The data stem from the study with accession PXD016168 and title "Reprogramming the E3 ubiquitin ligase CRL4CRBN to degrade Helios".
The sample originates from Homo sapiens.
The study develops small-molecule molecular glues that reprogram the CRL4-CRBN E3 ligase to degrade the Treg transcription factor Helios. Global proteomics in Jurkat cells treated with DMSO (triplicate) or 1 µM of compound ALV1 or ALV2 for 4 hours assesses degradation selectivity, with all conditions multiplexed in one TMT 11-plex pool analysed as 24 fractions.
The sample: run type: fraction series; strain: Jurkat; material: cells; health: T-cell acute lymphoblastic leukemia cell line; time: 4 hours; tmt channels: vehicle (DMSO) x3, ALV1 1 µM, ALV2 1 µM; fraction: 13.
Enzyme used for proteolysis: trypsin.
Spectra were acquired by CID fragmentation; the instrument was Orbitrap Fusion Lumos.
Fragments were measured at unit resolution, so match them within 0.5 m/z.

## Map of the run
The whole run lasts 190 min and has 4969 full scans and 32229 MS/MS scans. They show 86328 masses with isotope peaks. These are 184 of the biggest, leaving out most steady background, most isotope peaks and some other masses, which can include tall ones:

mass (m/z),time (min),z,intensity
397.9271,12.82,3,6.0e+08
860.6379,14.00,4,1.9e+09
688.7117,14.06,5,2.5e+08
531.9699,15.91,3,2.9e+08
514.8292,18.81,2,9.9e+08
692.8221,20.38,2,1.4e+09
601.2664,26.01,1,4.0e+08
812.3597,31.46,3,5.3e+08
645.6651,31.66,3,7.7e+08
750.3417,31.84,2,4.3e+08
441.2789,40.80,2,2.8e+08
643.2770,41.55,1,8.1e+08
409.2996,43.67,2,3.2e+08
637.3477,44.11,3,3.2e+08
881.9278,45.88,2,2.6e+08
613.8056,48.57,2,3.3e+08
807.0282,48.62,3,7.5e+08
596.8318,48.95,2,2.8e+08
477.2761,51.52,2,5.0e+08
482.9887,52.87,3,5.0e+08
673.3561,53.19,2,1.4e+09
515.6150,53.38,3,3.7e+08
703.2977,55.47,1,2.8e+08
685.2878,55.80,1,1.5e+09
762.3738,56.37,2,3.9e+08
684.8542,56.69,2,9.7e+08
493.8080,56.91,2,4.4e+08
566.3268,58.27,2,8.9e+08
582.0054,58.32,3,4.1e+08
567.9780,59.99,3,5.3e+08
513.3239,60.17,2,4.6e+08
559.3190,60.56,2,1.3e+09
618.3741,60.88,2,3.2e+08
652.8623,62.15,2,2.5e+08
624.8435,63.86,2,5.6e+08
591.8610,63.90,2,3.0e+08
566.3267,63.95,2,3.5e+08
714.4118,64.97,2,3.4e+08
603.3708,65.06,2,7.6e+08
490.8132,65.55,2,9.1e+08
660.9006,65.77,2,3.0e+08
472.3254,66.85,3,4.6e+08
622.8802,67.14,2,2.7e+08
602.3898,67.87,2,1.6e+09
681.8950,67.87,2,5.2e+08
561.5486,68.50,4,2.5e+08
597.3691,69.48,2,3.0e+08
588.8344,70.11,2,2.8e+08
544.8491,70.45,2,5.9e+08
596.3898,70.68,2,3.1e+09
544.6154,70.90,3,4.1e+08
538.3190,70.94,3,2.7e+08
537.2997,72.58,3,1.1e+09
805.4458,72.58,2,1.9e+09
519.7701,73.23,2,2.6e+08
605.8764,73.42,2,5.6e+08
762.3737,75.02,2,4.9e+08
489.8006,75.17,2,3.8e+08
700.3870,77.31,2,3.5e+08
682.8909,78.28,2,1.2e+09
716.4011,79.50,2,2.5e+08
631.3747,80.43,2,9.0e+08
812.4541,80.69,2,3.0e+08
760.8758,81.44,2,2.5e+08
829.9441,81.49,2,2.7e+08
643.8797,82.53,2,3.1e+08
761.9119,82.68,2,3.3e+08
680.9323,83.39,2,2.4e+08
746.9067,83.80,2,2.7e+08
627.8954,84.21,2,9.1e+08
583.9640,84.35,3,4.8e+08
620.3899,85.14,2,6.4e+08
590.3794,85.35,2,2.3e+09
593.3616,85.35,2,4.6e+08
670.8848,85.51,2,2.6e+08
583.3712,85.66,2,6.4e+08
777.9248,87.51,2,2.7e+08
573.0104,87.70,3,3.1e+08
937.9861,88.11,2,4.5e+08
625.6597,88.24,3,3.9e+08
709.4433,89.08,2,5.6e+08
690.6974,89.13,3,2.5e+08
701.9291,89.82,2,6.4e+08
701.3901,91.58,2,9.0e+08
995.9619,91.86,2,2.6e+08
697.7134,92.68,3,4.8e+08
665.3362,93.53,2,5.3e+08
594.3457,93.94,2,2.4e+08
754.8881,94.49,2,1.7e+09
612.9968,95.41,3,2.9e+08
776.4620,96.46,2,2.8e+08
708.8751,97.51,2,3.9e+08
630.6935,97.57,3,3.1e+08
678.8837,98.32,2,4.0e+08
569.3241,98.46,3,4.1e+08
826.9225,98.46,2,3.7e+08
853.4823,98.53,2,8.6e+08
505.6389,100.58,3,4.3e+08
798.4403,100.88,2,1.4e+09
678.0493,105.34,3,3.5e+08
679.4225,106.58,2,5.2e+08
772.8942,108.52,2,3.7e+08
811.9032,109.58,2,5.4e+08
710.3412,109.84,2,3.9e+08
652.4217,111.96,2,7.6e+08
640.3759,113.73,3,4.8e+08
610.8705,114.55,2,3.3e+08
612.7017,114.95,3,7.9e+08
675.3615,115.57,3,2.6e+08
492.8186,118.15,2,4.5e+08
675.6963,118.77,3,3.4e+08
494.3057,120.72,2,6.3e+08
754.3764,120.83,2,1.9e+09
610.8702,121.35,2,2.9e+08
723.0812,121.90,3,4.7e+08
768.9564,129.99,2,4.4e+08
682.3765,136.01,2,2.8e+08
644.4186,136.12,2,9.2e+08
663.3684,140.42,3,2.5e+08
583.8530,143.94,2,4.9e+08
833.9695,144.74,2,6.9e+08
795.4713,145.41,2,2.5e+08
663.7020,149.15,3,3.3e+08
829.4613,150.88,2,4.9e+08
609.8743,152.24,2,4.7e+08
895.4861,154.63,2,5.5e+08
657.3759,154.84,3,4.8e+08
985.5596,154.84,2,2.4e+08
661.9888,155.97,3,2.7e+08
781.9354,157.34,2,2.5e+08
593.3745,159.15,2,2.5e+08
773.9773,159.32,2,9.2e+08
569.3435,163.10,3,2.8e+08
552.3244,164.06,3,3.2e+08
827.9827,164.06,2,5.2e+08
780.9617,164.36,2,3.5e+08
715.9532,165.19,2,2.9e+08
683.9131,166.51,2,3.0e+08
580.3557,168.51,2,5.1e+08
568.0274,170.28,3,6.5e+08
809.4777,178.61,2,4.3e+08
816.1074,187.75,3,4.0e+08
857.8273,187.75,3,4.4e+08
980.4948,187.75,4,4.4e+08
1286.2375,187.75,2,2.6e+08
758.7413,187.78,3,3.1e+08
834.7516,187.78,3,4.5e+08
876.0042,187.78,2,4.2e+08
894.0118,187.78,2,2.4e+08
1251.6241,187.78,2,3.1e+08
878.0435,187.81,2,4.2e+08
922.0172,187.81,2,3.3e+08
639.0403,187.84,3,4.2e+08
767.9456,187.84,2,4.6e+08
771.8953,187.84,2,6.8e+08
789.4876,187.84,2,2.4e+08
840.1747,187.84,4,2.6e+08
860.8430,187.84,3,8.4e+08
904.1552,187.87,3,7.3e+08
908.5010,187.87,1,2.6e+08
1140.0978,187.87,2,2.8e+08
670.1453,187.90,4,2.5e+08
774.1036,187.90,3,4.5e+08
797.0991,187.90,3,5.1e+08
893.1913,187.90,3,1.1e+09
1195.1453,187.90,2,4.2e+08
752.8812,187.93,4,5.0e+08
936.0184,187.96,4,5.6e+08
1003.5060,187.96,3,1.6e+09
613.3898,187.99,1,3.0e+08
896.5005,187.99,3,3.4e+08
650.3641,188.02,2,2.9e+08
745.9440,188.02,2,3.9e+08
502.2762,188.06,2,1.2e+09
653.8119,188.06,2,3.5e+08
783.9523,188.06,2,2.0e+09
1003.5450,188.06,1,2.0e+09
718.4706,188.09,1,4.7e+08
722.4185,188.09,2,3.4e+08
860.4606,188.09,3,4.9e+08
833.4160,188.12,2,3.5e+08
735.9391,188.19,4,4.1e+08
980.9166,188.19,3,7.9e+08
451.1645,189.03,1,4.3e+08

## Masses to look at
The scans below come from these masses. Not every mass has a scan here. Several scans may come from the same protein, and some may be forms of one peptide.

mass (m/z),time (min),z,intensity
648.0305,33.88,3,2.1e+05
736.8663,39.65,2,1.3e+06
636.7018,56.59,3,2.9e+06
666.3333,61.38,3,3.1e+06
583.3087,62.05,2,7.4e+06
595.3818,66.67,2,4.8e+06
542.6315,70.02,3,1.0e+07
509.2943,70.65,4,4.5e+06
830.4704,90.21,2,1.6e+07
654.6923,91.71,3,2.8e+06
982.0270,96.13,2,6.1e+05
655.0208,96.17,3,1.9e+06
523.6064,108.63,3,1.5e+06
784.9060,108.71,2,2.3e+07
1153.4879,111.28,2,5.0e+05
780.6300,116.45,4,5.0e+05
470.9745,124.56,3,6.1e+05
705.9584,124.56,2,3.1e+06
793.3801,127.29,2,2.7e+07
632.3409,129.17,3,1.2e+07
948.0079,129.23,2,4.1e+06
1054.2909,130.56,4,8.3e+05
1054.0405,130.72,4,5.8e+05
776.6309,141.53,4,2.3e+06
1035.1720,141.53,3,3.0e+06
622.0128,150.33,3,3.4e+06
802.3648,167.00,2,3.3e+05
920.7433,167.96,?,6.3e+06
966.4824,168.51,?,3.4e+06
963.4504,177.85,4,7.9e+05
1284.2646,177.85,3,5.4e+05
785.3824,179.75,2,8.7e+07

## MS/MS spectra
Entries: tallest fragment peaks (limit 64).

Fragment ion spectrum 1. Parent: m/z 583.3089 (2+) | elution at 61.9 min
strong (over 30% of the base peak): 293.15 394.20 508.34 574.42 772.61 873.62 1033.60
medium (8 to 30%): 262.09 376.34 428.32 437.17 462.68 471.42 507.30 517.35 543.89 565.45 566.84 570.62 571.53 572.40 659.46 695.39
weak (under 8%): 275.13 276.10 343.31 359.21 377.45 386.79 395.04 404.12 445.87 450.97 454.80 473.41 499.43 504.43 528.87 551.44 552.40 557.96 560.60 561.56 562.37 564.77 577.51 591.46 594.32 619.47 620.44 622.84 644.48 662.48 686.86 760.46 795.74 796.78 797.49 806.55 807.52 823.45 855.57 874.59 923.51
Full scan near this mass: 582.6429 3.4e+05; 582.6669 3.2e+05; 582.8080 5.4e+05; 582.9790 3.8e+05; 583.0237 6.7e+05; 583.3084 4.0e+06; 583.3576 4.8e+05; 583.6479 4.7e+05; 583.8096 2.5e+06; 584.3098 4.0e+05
Matched peaks: 275.13 = y2-H2O+, 293.15 = y2+, 343.31 = b1+, 394.20 = y3+, 395.04 = y3+ iso1, 471.42 = b2+, 507.30 = y4+, 572.40 = b3+, 574.42 = p-H2O++, 594.32 = y5+, 659.46 = b4+, 695.39 = y6+, 772.61 = b5+, 823.45 = y7+, 855.57 = b6-H2O+, 873.62 = b6+, 874.59 = b6+ iso1, 1033.60 = b7+
What it could be:
1. (+229.16)-LQTSLTC(+57.02)N (0.99)
Source protein: DNA topoisomerase 2-alpha (TOP2A, P11388)

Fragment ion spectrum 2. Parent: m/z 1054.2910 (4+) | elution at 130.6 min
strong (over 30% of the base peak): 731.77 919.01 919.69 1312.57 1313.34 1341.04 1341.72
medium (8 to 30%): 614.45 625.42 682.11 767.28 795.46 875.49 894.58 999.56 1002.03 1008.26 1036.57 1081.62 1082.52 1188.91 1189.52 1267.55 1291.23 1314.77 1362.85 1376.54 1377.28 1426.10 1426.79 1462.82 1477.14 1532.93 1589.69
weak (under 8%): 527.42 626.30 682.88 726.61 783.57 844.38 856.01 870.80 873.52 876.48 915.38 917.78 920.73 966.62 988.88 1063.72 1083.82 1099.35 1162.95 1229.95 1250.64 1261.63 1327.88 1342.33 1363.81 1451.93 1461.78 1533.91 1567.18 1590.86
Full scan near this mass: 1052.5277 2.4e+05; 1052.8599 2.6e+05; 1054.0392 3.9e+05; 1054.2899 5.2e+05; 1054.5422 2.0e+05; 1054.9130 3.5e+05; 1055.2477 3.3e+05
Matched peaks: 614.45 = b4+, 625.42 = b11++, 682.11 = b12++, 731.77 = b13++, 795.46 = b15++, 875.49 = y24+++, 894.58 = y25+++, 919.01 = y17++, 966.62 = b8+, 1036.57 = y10+, 1081.62 = b9+, 1082.52 = b9+ iso1, 1099.35 = y20++, 1188.91 = b22++, 1261.63 = y12+, 1312.57 = y24++, 1341.04 = y25++, 1362.85 = b12+, 1363.81 = b12+ iso1, 1376.54 = y26++, 1426.10 = y27++, 1461.78 = b13+, 1532.93 = b14+, 1533.91 = b14+ iso1, 1589.69 = b15+, 1590.86 = b15+ iso1
What it could be:
1. (+229.16)-APESPPSADPALVAGPAEEAEC(+57.02)PPPRQPQPAQNVLAAPR picked at isotope +2 (0.60)
2. (+229.16)-APESPPSADPALVAGPAEEAEC(+57.02)PPPRQ(+0.98)PQPAQNVLAAPR picked at isotope +1 (0.20)
3. (+229.16)-APESPPSADPALVAGPAEEAEC(+57.02)PPPRQPQ(+0.98)PAQNVLAAPR picked at isotope +1 (0.05)
Either deamidation, or the instrument picked a heavier isotope.
Source protein: DNA-directed RNA polymerase II subunit GRINL1A, isoforms 4/5 (POLR2M, Q6EEV4)

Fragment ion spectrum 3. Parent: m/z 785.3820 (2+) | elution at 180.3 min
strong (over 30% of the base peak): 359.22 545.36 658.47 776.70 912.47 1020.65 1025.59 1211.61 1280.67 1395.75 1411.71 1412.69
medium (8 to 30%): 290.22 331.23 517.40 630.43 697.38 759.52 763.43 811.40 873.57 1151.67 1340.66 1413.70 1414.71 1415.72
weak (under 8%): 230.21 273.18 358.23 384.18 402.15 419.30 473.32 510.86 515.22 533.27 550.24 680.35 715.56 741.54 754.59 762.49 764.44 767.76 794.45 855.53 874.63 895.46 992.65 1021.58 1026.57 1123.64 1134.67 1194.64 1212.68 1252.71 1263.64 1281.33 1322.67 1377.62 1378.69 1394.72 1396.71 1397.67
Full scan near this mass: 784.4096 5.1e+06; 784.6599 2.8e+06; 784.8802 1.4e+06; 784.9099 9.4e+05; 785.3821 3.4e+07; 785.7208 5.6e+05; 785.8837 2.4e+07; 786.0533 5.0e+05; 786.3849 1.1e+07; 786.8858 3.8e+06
Matched peaks: 273.18 = y2-NH3+, 290.22 = y2+, 331.23 = a1+, 359.22 = b1+, 402.15 = y3-NH3+, 419.30 = y3+, 517.40 = a2+, 533.27 = y4-NH3+, 545.36 = b2+, 550.24 = y4+, 630.43 = a3+, 658.47 = b3+, 680.35 = y5-NH3+, 697.38 = y5+, 741.54 = b4-H2O+, 759.52 = b4+, 776.70 = p-H2O++, 794.45 = y6-NH3+, 811.40 = y6+, 855.53 = b5-H2O+, 873.57 = b5+, 874.63 = b5+ iso1, 895.46 = y7-NH3+, 912.47 = y7+, 992.65 = a6+, 1020.65 = b6+, 1021.58 = b6+ iso1, 1025.59 = y8+, 1026.57 = y8+ iso1, 1123.64 = a7+, 1134.67 = b7-NH3+, 1151.67 = b7+, 1194.64 = y9-NH3+, 1211.61 = y9+, 1212.68 = y9+ iso1, 1252.71 = a8+, 1263.64 = b8-NH3+, 1280.67 = b8+, 1377.62 = b9-H2O+, 1378.69 = b9-NH3+, 1395.75 = b9+, 1396.71 = b9+ iso1
What it could be:
1. (+229.16)-EWLTNFMEDR (0.99)
Source protein: DNA topoisomerase 2-alpha (TOP2A, P11388) (or a close relative)

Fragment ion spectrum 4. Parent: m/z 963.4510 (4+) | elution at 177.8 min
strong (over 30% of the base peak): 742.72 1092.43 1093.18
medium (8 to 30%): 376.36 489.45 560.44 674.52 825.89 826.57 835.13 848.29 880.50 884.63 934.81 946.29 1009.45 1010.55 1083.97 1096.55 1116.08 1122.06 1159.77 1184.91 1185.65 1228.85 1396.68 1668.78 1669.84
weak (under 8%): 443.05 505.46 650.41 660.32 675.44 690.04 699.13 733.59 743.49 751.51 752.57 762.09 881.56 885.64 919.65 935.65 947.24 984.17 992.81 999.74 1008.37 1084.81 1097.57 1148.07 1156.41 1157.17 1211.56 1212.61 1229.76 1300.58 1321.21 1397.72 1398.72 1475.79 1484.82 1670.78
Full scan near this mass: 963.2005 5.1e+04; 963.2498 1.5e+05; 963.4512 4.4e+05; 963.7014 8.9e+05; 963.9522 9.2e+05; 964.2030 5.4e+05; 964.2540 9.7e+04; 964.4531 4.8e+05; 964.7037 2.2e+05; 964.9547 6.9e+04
Matched peaks: 376.36 = y1+, 443.05 = y6++, 489.45 = y2+, 560.44 = y3+, 650.41 = b4+, 674.52 = y4+, 675.44 = y4+ iso1, 742.72 = b12++, 751.51 = b5+, 752.57 = b5+ iso1, 835.13 = b14++, 880.50 = b6+, 881.56 = b6+ iso1, 884.63 = y6+, 885.64 = y6+ iso1, 934.81 = y14++, 999.74 = y7+, 1009.45 = b7+, 1010.55 = b7+ iso1, 1092.43 = y17++, 1096.55 = b8+, 1097.57 = b8+ iso1, 1156.41 = y18++, 1184.91 = y19++, 1211.56 = b9+, 1212.61 = b9+ iso1, 1396.68 = b11+, 1397.72 = b11+ iso1, 1668.78 = b14+, 1669.84 = b14+ iso1
What it could be:
1. (+229.16)-GSFETEESDGQSGQPAFC(+57.02)TSYQNDDPLNALK(+229.16) (0.99)
Source protein: Protein NPAT (NPAT, Q14207)

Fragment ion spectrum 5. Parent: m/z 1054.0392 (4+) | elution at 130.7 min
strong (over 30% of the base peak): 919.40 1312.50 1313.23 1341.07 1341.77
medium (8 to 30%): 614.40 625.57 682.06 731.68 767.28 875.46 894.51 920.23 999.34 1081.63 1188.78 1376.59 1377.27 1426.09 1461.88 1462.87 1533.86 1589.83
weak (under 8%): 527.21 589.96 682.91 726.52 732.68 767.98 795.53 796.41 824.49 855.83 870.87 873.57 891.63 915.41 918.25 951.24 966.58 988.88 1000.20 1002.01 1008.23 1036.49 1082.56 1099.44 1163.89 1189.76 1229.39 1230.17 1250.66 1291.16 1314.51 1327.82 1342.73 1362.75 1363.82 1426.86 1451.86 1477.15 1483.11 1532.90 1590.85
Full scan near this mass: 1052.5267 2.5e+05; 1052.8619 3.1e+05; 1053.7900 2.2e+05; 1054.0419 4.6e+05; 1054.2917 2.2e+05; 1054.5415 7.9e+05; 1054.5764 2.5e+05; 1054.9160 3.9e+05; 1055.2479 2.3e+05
Matched peaks: 614.40 = b4+, 625.57 = b11++, 682.06 = b12++, 731.68 = b13++, 767.28 = b14++, 875.46 = y24+++, 894.51 = y25+++, 919.40 = y17++, 966.58 = b8+, 1081.63 = b9+, 1082.56 = b9+ iso1, 1188.78 = b22++, 1312.50 = y24++, 1341.07 = y25++, 1362.75 = b12+, 1376.59 = y26++, 1426.09 = y27++, 1461.88 = b13+, 1462.87 = b13+ iso1, 1483.11 = y28++, 1532.90 = b14+, 1589.83 = b15+, 1590.85 = b15+ iso1
What it could be:
1. (+229.16)-APESPPSADPALVAGPAEEAEC(+57.02)PPPRQ(+0.98)PQPAQNVLAAPR (0.15)
2. (+229.16)-APESPPSADPALVAGPAEEAEC(+57.02)PPPRQPQ(+0.98)PAQNVLAAPR (0.15)
3. (+229.16)-APESPPSADPALVAGPAEEAEC(+57.02)PPPRQPQPAQN(+0.98)VLAAPR (0.05)
These differ only in where the modification sits.
Source protein: DNA-directed RNA polymerase II subunit GRINL1A, isoforms 4/5 (POLR2M, Q6EEV4), if the peptide is right

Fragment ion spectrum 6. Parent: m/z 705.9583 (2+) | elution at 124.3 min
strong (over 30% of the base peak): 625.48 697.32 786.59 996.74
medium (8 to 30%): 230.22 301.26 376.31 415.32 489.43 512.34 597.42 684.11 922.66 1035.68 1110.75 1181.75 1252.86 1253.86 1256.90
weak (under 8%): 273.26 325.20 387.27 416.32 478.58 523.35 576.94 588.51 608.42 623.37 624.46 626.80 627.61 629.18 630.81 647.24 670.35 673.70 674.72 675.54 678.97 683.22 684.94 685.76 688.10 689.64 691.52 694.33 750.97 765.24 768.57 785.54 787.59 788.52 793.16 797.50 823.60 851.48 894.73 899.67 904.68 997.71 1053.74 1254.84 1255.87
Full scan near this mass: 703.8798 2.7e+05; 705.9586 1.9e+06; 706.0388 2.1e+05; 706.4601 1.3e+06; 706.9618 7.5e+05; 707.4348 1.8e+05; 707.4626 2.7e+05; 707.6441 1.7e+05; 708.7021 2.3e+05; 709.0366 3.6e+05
Matched peaks: 273.26 = a1+, 301.26 = b1+, 376.31 = y1+, 387.27 = a2+, 415.32 = b2+, 416.32 = b2+ iso1, 489.43 = y2+, 512.34 = b3+, 588.51 = y3+, 597.42 = a4+, 608.42 = b4-NH3+, 625.48 = b4+, 689.64 = y4+, 697.32 = p-H2O++, 768.57 = y5-H2O+, 786.59 = y5+, 787.59 = y5+ iso1, 823.60 = b6+, 899.67 = y6+, 904.68 = b7-H2O+, 922.66 = b7+, 996.74 = y7+, 997.71 = y7+ iso1, 1035.68 = b8+, 1110.75 = y8+
What it could be:
1. (+229.16)-ANPIPTVLK(+229.16) (0.99)
Source protein: G patch domain and ankyrin repeat-containing protein 1 (GPANK1, O95872)

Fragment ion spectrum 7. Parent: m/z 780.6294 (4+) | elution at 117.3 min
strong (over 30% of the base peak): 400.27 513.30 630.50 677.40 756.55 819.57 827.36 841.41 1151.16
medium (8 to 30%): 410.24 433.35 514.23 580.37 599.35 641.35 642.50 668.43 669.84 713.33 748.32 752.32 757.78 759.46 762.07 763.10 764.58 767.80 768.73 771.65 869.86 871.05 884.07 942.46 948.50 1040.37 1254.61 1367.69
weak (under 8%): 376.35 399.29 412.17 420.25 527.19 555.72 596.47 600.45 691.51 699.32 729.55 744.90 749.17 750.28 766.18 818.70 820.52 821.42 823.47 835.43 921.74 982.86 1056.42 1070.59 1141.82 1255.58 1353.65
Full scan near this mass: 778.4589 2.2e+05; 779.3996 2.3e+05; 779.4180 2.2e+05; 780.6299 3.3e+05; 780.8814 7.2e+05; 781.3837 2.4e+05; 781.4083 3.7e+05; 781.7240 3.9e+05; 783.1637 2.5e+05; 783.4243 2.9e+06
Matched peaks: 399.29 = y4-NH3+, 400.27 = b2+, 410.24 = b6++, 513.30 = y5+, 514.23 = y5+ iso1, 641.35 = y6+, 668.43 = y13-H2O++, 669.84 = b10++, 677.40 = y13++, 691.51 = b5+, 752.32 = y7-H2O+, 763.10 = b12++, 819.57 = b6+, 820.52 = b6+ iso1, 827.36 = y8+, 884.07 = b14++, 942.46 = y9+, 1070.59 = y10+, 1151.16 = y21++, 1254.61 = y23-H2O++, 1353.65 = y13+
What it could be:
1. (+229.16)-AVPPPQPQM(+15.99)FGEELPDAQDGEQPGPSR (0.90)
Source protein: RNA polymerase II subunit A C-terminal domain phosphatase (CTDP1, Q9Y5B0)

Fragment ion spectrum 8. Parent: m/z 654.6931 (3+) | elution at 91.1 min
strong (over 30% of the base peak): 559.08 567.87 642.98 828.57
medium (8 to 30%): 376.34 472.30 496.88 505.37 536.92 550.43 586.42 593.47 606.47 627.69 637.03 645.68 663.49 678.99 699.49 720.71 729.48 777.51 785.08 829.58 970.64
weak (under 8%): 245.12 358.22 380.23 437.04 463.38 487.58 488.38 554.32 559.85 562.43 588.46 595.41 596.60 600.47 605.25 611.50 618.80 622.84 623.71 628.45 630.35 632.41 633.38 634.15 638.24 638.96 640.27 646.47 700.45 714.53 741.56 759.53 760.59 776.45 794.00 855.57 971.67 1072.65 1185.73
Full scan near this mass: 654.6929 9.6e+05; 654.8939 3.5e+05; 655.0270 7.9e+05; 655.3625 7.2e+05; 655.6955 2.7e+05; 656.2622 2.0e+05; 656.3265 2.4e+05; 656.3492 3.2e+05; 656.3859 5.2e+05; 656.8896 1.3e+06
Matched peaks: 376.34 = y1+, 463.38 = b6++, 505.37 = y2+, 536.92 = b7++, 559.08 = y8-H2O++, 567.87 = y8++, 586.42 = b3+, 588.46 = y3-H2O+, 593.47 = b8++, 606.47 = y3+, 632.41 = y9++, 663.49 = y4+, 678.99 = b10++, 699.49 = b4+, 700.45 = b4+ iso1, 720.71 = b11-H2O++, 729.48 = b11++ or y11-H2O++, 759.53 = y5-H2O+, 760.59 = y5-H2O+ iso1, 777.51 = y5+, 785.08 = b12-H2O++, 828.57 = b5+, 829.58 = b5+ iso1, 1072.65 = b7+, 1185.73 = b8+
What it could be:
1. (+229.16)-EQVLEPM(+15.99)LNGTEK(+229.16) (0.99)
Source protein: DNA topoisomerase 2-alpha (TOP2A, P11388)

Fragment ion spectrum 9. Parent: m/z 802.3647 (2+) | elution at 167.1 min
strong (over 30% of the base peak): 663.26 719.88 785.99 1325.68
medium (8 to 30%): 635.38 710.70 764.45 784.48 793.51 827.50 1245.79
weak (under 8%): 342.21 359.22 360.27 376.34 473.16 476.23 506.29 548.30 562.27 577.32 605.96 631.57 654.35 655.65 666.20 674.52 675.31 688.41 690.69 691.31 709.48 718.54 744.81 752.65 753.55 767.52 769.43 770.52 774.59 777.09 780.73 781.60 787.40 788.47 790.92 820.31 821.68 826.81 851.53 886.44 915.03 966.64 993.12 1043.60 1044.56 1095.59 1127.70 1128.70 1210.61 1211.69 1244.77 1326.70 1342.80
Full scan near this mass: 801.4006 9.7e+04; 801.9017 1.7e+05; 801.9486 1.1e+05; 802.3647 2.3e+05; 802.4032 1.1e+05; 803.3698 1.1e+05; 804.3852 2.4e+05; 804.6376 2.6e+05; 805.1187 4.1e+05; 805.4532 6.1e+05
Matched peaks: 376.34 = y3-H2O+, 635.38 = b3+, 764.45 = b4+, 793.51 = p-H2O++, 851.53 = b5+, 966.64 = b6+, 1095.59 = b7+, 1210.61 = b8+, 1325.68 = b9+, 1326.70 = b9+ iso1
What it could be:
1. (+229.16)-YLEESDEDDLF (0.99)
Source protein: DNA topoisomerase 2-alpha (TOP2A, P11388)

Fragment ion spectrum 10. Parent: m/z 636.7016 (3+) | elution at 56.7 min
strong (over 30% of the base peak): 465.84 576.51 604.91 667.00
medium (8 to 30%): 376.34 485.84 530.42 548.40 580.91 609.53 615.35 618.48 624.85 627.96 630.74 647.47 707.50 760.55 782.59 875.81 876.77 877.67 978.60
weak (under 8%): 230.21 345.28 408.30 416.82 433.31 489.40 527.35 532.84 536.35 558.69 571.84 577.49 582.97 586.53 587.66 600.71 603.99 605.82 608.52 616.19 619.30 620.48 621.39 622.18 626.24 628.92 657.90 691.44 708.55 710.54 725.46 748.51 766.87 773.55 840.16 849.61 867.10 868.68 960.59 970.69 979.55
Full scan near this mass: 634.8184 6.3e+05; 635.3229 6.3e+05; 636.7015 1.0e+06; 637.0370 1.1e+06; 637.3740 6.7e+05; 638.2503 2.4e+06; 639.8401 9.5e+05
Matched peaks: 345.28 = b1+, 376.34 = y1+, 465.84 = b4++, 489.40 = y2+, 530.42 = b5++, 576.51 = y3+, 577.49 = y3+ iso1, 580.91 = b6++, 603.99 = y9++, 609.53 = b7++, 630.74 = p-H2O+++, 667.00 = b8++, 691.44 = y4+, 710.54 = b9++, 748.51 = y5+, 782.59 = y10++, 849.61 = y6+, 978.60 = y7+, 979.55 = y7+ iso1
What it could be:
1. (+229.16)-DK(+229.16)LDETGN(+0.98)SLK(+229.16) (0.99)
Source protein: DNA topoisomerase 2-alpha (TOP2A, P11388)

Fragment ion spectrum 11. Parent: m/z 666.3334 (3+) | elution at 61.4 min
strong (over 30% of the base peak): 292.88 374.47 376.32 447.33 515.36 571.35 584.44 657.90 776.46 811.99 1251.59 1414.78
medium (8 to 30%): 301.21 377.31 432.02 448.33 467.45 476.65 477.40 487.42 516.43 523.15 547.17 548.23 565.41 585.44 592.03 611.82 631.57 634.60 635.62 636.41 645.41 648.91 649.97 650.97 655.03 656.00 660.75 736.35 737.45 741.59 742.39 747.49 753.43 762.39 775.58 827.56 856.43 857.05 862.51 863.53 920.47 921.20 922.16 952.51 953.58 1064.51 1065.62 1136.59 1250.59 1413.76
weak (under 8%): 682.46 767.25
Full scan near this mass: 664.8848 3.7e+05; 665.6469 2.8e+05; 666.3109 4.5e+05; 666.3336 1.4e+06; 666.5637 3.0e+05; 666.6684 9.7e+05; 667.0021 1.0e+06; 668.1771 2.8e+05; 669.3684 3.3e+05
Matched peaks: 292.88 = y3++, 374.47 = y4++, 376.32 = y1+, 377.31 = y1+ iso1, 432.02 = y5++, 447.33 = y2+, 448.33 = y2+ iso1, 467.45 = y6++, 487.42 = a3+, 515.36 = b3+, 516.43 = b3+ iso1, 584.44 = y3+, 585.44 = y3+ iso1, 611.82 = y8++, 747.49 = y4+, 862.51 = y5+, 1064.51 = b7+, 1250.59 = b9+, 1413.76 = b10+
What it could be:
1. (+229.16)-DGLPYC(+57.02)EADYHAK(+229.16) (0.99)
Source protein: Actin-binding LIM protein 2 (ABLIM2, Q6H8Q1)

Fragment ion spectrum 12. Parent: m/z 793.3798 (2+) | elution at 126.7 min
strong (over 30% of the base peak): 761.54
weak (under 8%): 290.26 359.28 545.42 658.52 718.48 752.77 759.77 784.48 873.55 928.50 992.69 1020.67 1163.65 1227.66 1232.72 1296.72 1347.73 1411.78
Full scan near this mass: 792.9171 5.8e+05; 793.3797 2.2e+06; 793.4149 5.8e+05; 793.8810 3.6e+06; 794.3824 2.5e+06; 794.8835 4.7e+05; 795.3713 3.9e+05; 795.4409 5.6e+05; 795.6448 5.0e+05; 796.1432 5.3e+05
Against scan 3, the neutral mass is about 16.00 Da heavier. Recurring here: that scan's b1+, b2+, b3+, b5+, b6+ and y2+. Shifted by that mass: scan 3's b8+ to 1296.72, b9+ to 1411.78, y7+ to 928.50, y9+ to 1227.66.
Matched peaks: 290.26 = y2+, 359.28 = b1+, 545.42 = b2+, 658.52 = b3+, 784.48 = p-H2O++, 873.55 = b5+, 928.50 = y7+, 1020.67 = b6+, 1227.66 = y9+, 1296.72 = b8+, 1411.78 = b9+
What it could be:
1. (+229.16)-EWLTNFM(+15.99)EDR (0.90)
Source protein: DNA topoisomerase 2-alpha (TOP2A, P11388) (or a close relative)

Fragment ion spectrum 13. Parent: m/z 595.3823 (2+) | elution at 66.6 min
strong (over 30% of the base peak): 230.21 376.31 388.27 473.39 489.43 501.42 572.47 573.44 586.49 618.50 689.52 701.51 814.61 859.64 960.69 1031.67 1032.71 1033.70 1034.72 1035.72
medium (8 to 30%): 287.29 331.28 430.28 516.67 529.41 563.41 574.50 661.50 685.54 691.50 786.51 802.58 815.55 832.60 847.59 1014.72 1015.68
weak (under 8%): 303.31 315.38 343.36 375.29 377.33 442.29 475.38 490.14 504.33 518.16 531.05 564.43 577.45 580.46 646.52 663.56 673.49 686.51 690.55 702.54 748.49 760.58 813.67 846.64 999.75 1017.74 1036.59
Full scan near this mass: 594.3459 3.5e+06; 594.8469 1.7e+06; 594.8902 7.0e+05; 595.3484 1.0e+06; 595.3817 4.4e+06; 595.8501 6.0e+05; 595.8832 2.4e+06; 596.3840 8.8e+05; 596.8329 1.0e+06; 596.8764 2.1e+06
Matched peaks: 303.31 = a1+, 331.28 = b1+, 376.31 = y1+, 377.33 = y1+ iso1, 388.27 = b2+, 430.28 = y6++, 473.39 = a3+, 489.43 = y2+, 501.42 = b3+, 572.47 = b4+, 586.49 = p-H2O++, 618.50 = y3+, 673.49 = a5+, 689.52 = y4+, 690.55 = y4+ iso1, 701.51 = b5+, 702.54 = b5+ iso1, 802.58 = y5+, 814.61 = b6+, 815.55 = b6+ iso1, 859.64 = y6+
What it could be:
1. (+229.16)-TGIAEIK(+229.16) (0.99)
Source protein: Protein NPAT (NPAT, Q14207)

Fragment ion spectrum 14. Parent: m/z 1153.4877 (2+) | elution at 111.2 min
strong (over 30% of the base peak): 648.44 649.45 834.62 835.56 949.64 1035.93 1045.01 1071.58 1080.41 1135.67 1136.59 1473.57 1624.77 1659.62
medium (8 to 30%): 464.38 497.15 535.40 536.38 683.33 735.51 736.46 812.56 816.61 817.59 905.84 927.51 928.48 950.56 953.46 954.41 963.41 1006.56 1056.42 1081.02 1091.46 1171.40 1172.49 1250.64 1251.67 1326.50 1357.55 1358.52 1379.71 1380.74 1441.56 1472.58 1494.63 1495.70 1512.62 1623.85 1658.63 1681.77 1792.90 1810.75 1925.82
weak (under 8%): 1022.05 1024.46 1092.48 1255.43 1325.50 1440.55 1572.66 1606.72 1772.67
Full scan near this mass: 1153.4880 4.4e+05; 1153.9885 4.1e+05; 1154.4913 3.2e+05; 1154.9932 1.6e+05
Matched peaks: 464.38 = b2+, 497.15 = y4+, 535.40 = b3+, 648.44 = b4+, 683.33 = y6+, 735.51 = b5+, 736.46 = b5+ iso1, 816.61 = b6-H2O+, 817.59 = b6-H2O+ iso1, 834.62 = b6+, 835.56 = b6+ iso1, 927.51 = y8+, 949.64 = b7+, 1006.56 = b8+, 1056.42 = y9+, 1135.67 = b9+, 1171.40 = y10+, 1172.49 = y10+ iso1, 1250.64 = b10+, 1251.67 = b10+ iso1, 1357.55 = y12+, 1379.71 = b11+, 1472.58 = y13+, 1494.63 = b12+, 1606.72 = b13-NH3+, 1623.85 = b13+, 1658.63 = y15+, 1792.90 = b15-NH3+
What it could be:
1. (+229.16)-YAALSVDGEDEN(+0.98)EGEDYAE (0.98)
Source protein: Eukaryotic translation initiation factor 4B (EIF4B, P23588)

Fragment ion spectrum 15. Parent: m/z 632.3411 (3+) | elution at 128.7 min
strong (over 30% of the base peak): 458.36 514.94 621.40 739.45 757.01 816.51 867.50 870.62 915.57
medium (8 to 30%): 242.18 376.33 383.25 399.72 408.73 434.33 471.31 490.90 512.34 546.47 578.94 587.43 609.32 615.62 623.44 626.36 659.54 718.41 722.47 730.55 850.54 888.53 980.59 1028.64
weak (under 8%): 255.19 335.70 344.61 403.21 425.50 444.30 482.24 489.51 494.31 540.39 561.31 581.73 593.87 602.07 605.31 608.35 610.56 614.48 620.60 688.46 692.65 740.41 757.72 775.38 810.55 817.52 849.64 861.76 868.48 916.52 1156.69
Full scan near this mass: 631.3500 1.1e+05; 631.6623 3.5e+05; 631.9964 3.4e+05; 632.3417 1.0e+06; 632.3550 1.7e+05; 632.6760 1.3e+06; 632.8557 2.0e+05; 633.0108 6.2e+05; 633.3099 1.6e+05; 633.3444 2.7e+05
Matched peaks: 255.19 = y2+, 383.25 = y3+, 434.33 = y7++, 458.36 = b2+, 490.90 = y8++, 494.31 = y4-H2O+, 512.34 = y4+, 514.94 = b7++, 540.39 = y9++, 578.94 = b8++, 587.43 = b3+, 608.35 = y5-H2O+, 609.32 = y5-NH3+, 626.36 = y5+, 688.46 = b4+, 692.65 = b10++, 722.47 = y6-NH3+, 739.45 = y6+, 740.41 = y6+ iso1, 757.01 = b11++, 816.51 = b5+, 817.52 = b5+ iso1, 867.50 = y7+, 868.48 = y7+ iso1, 870.62 = b13++, 915.57 = b6+, 916.52 = b6+ iso1, 980.59 = y8+, 1028.64 = b7+, 1156.69 = b8+
What it could be:
1. (+229.16)-DLETQVIQLNEQVH (0.99)
Source protein: Microtubule-associated protein RP/EB family member 2 (MAPRE2, Q15555)

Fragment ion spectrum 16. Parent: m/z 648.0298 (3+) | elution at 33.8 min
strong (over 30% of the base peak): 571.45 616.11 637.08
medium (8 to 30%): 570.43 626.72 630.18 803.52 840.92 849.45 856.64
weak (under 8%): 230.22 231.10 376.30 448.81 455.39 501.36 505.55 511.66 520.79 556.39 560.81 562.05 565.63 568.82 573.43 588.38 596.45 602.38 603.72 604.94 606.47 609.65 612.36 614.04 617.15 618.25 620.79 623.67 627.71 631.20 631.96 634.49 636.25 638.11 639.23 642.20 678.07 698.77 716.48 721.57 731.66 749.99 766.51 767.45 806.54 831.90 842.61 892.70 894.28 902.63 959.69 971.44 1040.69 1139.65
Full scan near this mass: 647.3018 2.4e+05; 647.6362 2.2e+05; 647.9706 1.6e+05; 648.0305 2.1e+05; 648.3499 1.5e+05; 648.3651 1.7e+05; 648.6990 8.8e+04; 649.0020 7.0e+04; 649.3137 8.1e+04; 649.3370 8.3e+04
Matched peaks: 231.10 = y2+, 448.81 = b6++, 501.36 = b2+, 520.79 = b8++, 571.45 = b12+++, 588.38 = y3+, 614.04 = b10++, 637.08 = y10++, 642.20 = p-H2O+++, 678.07 = b11++, 721.57 = y12++, 803.52 = y5+, 856.64 = b12++, 1139.65 = b9+
What it could be:
1. (+229.16)-RDPALNSGVSQK(+229.16)PD (0.99)
Source protein: DNA topoisomerase 2-alpha (TOP2A, P11388)

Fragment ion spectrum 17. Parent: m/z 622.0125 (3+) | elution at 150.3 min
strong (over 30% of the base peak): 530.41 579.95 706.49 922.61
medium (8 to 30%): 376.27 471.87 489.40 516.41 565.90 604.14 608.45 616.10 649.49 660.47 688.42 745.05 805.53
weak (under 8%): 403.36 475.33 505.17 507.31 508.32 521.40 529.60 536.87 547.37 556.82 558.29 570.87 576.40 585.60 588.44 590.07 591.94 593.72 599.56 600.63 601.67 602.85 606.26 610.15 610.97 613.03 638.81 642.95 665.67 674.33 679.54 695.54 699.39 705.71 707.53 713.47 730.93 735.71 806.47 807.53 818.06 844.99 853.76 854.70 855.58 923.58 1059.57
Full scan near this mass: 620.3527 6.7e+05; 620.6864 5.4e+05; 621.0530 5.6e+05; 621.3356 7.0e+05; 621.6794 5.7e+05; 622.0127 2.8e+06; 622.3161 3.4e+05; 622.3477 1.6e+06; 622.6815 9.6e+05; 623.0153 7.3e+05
Matched peaks: 376.27 = y1+, 471.87 = y6++, 489.40 = y2+, 530.41 = b7++, 547.37 = b3+, 579.95 = b8++, 608.45 = b9++, 616.10 = p-H2O+++, 649.49 = y3+, 660.47 = b4+, 688.42 = b10++ or y4-H2O+, 706.49 = y4+, 707.53 = y4+ iso1, 745.05 = b11++, 805.53 = y5+, 806.47 = y5+ iso1, 807.53 = b5+, 922.61 = b6+, 923.58 = b6+ iso1, 1059.57 = b7+
What it could be:
1. (+229.16)-SMVLFDHVGC(+57.02)LK(+229.16) (0.99)
Source protein: DNA topoisomerase 2-alpha (TOP2A, P11388)

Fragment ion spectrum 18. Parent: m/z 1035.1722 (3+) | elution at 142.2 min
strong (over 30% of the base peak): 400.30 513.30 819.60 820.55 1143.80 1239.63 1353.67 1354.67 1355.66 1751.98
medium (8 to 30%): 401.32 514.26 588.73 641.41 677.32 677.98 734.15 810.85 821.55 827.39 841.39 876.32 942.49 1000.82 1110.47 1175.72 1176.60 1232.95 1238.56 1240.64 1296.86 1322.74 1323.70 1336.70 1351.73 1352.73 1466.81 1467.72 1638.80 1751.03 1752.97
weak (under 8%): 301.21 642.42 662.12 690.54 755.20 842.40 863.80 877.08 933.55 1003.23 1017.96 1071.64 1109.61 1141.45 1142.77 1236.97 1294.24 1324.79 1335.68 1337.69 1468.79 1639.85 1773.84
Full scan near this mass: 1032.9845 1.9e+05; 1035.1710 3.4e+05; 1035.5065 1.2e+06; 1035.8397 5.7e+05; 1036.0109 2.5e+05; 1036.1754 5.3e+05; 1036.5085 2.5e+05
Relative to scan 7, the neutral mass is about 15.99 Da lighter. Recurring here: that scan's b2+, y5+, y6+, y8+, y9+, y13+ and y13++. Shifted by that mass, divided by the ion's charge: that scan's b14++ to 876.32.
Matched peaks: 301.21 = b1+, 400.30 = b2+, 401.32 = b2+ iso1, 513.30 = y5+, 514.26 = y5+ iso1, 641.41 = y6+, 642.42 = y6+ iso1, 677.32 = y13++, 690.54 = b11++, 734.15 = y14++, 819.60 = b6+ or b13++, 827.39 = y8+, 876.32 = b14++, 942.49 = y9+, 1141.45 = y11+, 1175.72 = b9+, 1238.56 = y12-H2O+, 1239.63 = y12-NH3+, 1240.64 = y12-NH3+ iso1, 1322.74 = b10+, 1351.73 = a11+, 1352.73 = y25++, 1353.67 = y13+, 1354.67 = y13+ iso1, 1466.81 = y14+, 1467.72 = y14+ iso1, 1751.03 = b14+
What it could be:
1. (+229.16)-AVPPPQPQMFGEELPDAQDGEQPGPSR (0.90)
Source protein: RNA polymerase II subunit A C-terminal domain phosphatase (CTDP1, Q9Y5B0)

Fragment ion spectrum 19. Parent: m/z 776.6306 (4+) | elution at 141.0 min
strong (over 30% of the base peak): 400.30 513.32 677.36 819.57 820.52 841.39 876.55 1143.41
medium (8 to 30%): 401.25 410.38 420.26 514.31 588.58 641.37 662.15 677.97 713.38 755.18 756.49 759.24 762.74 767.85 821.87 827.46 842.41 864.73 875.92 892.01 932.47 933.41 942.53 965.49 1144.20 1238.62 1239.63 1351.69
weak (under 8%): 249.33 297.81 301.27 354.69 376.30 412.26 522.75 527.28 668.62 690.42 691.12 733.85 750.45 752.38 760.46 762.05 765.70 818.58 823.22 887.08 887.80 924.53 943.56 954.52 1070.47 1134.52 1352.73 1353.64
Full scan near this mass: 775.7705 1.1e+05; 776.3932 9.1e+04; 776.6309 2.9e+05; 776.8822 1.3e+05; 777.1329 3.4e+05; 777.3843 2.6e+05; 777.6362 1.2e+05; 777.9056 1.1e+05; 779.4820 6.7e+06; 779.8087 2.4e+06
Same neutral mass as scan 18, at another charge. The peaks in common include scan 18's b2+, b14++, y5+, y6+, y8+, y9+, y13++ and y14++.
Matched peaks: 301.27 = b1+, 400.30 = b2+, 401.25 = b2+ iso1, 410.38 = b6++, 513.32 = y5+, 514.31 = y5+ iso1, 588.58 = b9++, 641.37 = y6+, 662.15 = b10++, 677.36 = y13++, 733.85 = y14++, 752.38 = y7-H2O+, 755.18 = b12++, 819.57 = b6+ or b13++, 827.46 = y8+, 875.92 = b14++, 942.53 = y9+, 943.56 = y9+ iso1, 1070.47 = y10+, 1143.41 = y21++, 1238.62 = y12-H2O+, 1239.63 = y12-H2O+ iso1, 1351.69 = a11+
What it could be:
1. (+229.16)-AVPPPQPQMFGEELPDAQDGEQPGPSR (0.90)
Source protein: RNA polymerase II subunit A C-terminal domain phosphatase (CTDP1, Q9Y5B0)

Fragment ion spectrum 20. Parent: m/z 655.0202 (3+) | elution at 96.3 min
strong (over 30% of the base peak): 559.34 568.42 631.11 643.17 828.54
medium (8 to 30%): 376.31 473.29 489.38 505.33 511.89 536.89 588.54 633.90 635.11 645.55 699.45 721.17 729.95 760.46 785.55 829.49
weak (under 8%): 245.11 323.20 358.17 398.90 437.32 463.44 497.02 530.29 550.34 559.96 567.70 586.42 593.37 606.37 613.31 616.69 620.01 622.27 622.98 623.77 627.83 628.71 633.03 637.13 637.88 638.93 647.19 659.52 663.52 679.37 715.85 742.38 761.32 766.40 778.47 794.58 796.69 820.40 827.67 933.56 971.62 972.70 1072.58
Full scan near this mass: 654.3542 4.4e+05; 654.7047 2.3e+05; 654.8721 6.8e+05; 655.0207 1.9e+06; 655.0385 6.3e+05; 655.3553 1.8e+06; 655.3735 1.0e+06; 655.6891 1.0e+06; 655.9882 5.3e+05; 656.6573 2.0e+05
Against scan 8, the neutral mass is about 0.98 Da heavier. Shared peaks include that scan's b7+, b7++, b8++, b10++, y1+, y2+, y3+ and y4+.
Matched peaks: 376.31 = y1+, 463.44 = b6++, 505.33 = y2+, 536.89 = b7++, 559.34 = y8-H2O++, 568.42 = y8++, 586.42 = b3+, 593.37 = b8++, 606.37 = y3+, 633.03 = y9++, 663.52 = y4+, 679.37 = b10++, 699.45 = b4+, 721.17 = b11-H2O++, 729.95 = b11++ or y11-H2O++, 760.46 = y5-H2O+, 761.32 = y5-H2O+ iso1, 778.47 = y5+, 785.55 = b12-H2O++, 828.54 = b5+, 829.49 = b5+ iso1, 1072.58 = b7+
What it could be:
1. (+229.16)-EQVLEPM(+15.99)LN(+0.98)GTEK(+229.16) (0.99)
Source protein: DNA topoisomerase 2-alpha (TOP2A, P11388)

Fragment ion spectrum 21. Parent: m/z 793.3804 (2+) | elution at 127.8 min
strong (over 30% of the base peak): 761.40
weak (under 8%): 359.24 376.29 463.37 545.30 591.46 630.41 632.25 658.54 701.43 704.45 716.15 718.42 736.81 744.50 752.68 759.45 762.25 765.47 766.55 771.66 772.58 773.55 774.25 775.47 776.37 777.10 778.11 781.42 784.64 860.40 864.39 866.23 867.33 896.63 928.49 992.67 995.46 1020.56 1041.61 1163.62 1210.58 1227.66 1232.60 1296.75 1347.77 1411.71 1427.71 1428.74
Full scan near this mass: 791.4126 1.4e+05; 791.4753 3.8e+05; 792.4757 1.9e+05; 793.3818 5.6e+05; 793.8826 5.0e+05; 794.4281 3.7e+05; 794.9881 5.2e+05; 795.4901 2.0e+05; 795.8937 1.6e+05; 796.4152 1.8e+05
Matched peaks: 545.30 = b2+, 784.64 = p-H2O++, 992.67 = a6+, 1210.58 = y9-NH3+, 1411.71 = b9+
What it could be:
1. (+229.16)-EWLTNFM(+15.99)EDR (0.90)
Source protein: DNA topoisomerase 2-alpha (TOP2A, P11388) (or a close relative)

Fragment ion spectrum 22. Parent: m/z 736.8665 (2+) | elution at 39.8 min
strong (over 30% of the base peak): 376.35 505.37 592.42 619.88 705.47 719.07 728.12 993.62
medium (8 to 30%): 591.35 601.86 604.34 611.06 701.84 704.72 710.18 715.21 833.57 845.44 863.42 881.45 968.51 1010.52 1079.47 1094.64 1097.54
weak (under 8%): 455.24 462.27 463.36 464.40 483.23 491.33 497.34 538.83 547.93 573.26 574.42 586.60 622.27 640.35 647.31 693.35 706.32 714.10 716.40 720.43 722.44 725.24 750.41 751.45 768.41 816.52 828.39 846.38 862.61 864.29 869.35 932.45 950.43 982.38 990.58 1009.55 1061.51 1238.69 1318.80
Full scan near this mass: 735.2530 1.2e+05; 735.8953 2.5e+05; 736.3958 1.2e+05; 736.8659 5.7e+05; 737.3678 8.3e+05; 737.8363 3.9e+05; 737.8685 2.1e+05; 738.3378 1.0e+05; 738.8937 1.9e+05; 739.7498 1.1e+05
Matched peaks: 376.35 = y1+, 462.27 = b5-H2O+, 497.34 = y6++, 505.37 = y2+, 547.93 = y7++, 574.42 = y3-H2O+, 591.35 = y8++, 592.42 = y3+, 611.06 = y9-H2O++, 619.88 = y9++, 622.27 = b6-H2O+, 640.35 = b6+, 705.47 = y4+, 706.32 = y4+ iso1, 728.12 = p-H2O++, 750.41 = b7-H2O+, 768.41 = b7+, 816.52 = y5-NH3+, 833.57 = y5+, 863.42 = b8-H2O+, 864.29 = b8-H2O+ iso1, 881.45 = b8+, 950.43 = b9-H2O+, 968.51 = b9+, 993.62 = y6+, 1079.47 = b10-H2O+, 1094.64 = y7+, 1097.54 = b10+, 1238.69 = y9+
What it could be:
1. SFGSTC(+57.02)QLSEK(+229.16) (0.99)
Source protein: DNA topoisomerase 2-alpha (TOP2A, P11388)

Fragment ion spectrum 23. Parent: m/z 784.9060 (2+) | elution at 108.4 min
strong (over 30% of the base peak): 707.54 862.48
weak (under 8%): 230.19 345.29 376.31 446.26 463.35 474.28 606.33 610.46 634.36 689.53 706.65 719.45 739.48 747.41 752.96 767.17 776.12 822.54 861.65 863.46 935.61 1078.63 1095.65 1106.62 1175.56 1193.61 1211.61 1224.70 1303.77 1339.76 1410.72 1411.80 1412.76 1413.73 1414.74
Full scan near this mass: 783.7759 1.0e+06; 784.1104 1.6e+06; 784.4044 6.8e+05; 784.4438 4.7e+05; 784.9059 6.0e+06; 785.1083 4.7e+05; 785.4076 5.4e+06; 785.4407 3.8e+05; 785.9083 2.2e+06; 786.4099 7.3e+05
Matched peaks: 345.29 = b1+, 376.31 = y1+, 463.35 = y2+, 474.28 = b2+, 606.33 = a3+, 610.46 = y3+, 634.36 = b3+, 689.53 = y4-H2O+, 707.54 = y4+, 719.45 = a4+, 747.41 = b4+, 776.12 = p-H2O++, 822.54 = y5+, 862.48 = b5+, 863.46 = b5+ iso1, 935.61 = y6+, 1095.65 = y7+, 1106.62 = b7+, 1175.56 = b8-H2O+, 1193.61 = b8+, 1224.70 = y8+
What it could be:
1. (+229.16)-DEC(+57.02)IDPFSK(+229.16) (0.99)
Source protein: RNA polymerase II subunit A C-terminal domain phosphatase (CTDP1, Q9Y5B0)

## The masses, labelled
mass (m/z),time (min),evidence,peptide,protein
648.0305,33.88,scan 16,(+229.16)-RDPALNSGVSQK(+229.16)PD,TOP2A
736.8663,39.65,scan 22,SFGSTC(+57.02)QLSEK(+229.16),TOP2A
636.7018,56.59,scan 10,(+229.16)-DK(+229.16)LDETGN(+0.98)SLK(+229.16),TOP2A
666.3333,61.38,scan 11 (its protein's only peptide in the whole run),(+229.16)-DGLPYC(+57.02)EADYHAK(+229.16),ABLIM2 (rests on one peptide)
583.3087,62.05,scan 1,(+229.16)-LQTSLTC(+57.02)N,TOP2A
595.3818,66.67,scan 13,(+229.16)-TGIAEIK(+229.16),NPAT
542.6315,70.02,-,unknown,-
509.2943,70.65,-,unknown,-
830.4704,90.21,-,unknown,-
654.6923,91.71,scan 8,(+229.16)-EQVLEPM(+15.99)LNGTEK(+229.16),TOP2A
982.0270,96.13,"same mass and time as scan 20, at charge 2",(+229.16)-EQVLEPM(+15.99)LN(+0.98)GTEK(+229.16),TOP2A
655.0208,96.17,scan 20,(+229.16)-EQVLEPM(+15.99)LN(+0.98)GTEK(+229.16),TOP2A
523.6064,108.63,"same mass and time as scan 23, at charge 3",(+229.16)-DEC(+57.02)IDPFSK(+229.16),CTDP1
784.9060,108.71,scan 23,(+229.16)-DEC(+57.02)IDPFSK(+229.16),CTDP1
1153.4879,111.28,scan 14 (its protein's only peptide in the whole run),(+229.16)-YAALSVDGEDEN(+0.98)EGEDYAE,EIF4B (rests on one peptide)
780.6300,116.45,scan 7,(+229.16)-AVPPPQPQM(+15.99)FGEELPDAQDGEQPGPSR,CTDP1
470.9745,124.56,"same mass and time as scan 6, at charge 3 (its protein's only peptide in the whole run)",(+229.16)-ANPIPTVLK(+229.16),GPANK1 (rests on one peptide)
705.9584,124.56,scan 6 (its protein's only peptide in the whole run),(+229.16)-ANPIPTVLK(+229.16),GPANK1 (rests on one peptide)
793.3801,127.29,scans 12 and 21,(+229.16)-EWLTNFM(+15.99)EDR,TOP2A (or a close relative)
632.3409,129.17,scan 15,(+229.16)-DLETQVIQLNEQVH,MAPRE2
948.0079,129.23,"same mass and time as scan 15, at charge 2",(+229.16)-DLETQVIQLNEQVH,MAPRE2
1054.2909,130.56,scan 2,(+229.16)-APESPPSADPALVAGPAEEAEC(+57.02)PPPRQPQPAQNVLAAPR picked at isotope +2 (uncertain),POLR2M
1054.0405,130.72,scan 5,(+229.16)-APESPPSADPALVAGPAEEAEC(+57.02)PPPRQ(+0.98)PQPAQNVLAAPR (only a guess),"POLR2M, if the peptide is right"
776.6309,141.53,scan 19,(+229.16)-AVPPPQPQMFGEELPDAQDGEQPGPSR,CTDP1
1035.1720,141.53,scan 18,(+229.16)-AVPPPQPQMFGEELPDAQDGEQPGPSR,CTDP1
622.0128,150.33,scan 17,(+229.16)-SMVLFDHVGC(+57.02)LK(+229.16),TOP2A
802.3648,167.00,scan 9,(+229.16)-YLEESDEDDLF,TOP2A
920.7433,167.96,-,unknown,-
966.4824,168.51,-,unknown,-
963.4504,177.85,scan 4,(+229.16)-GSFETEESDGQSGQPAFC(+57.02)TSYQNDDPLNALK(+229.16),NPAT
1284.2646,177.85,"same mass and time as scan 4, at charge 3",(+229.16)-GSFETEESDGQSGQPAFC(+57.02)TSYQNDDPLNALK(+229.16),NPAT
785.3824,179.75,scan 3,(+229.16)-EWLTNFMEDR,TOP2A (or a close relative)

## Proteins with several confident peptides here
- Scans 1, 3, 8, 9, 10, 12, 16, 17, 20, 21 and 22: 8 peptides of DNA topoisomerase 2-alpha (TOP2A, P11388). These scans cover residues 277-287, 387-397, 663-672, 937-949, 991-1010, 1443-1456 and 1521-1531 of its 1531 residues. 1 of the peptides could also come from a close relative.
- Scans 4 and 13: 2 peptides of Protein NPAT (NPAT, Q14207). These scans cover residues 115-121 and 370-400 of its 1427 residues.
- Scans 7, 18, 19 and 23: 2 peptides of RNA polymerase II subunit A C-terminal domain phosphatase (CTDP1, Q9Y5B0). These scans cover residues 275-283 and 807-833 of its 961 residues.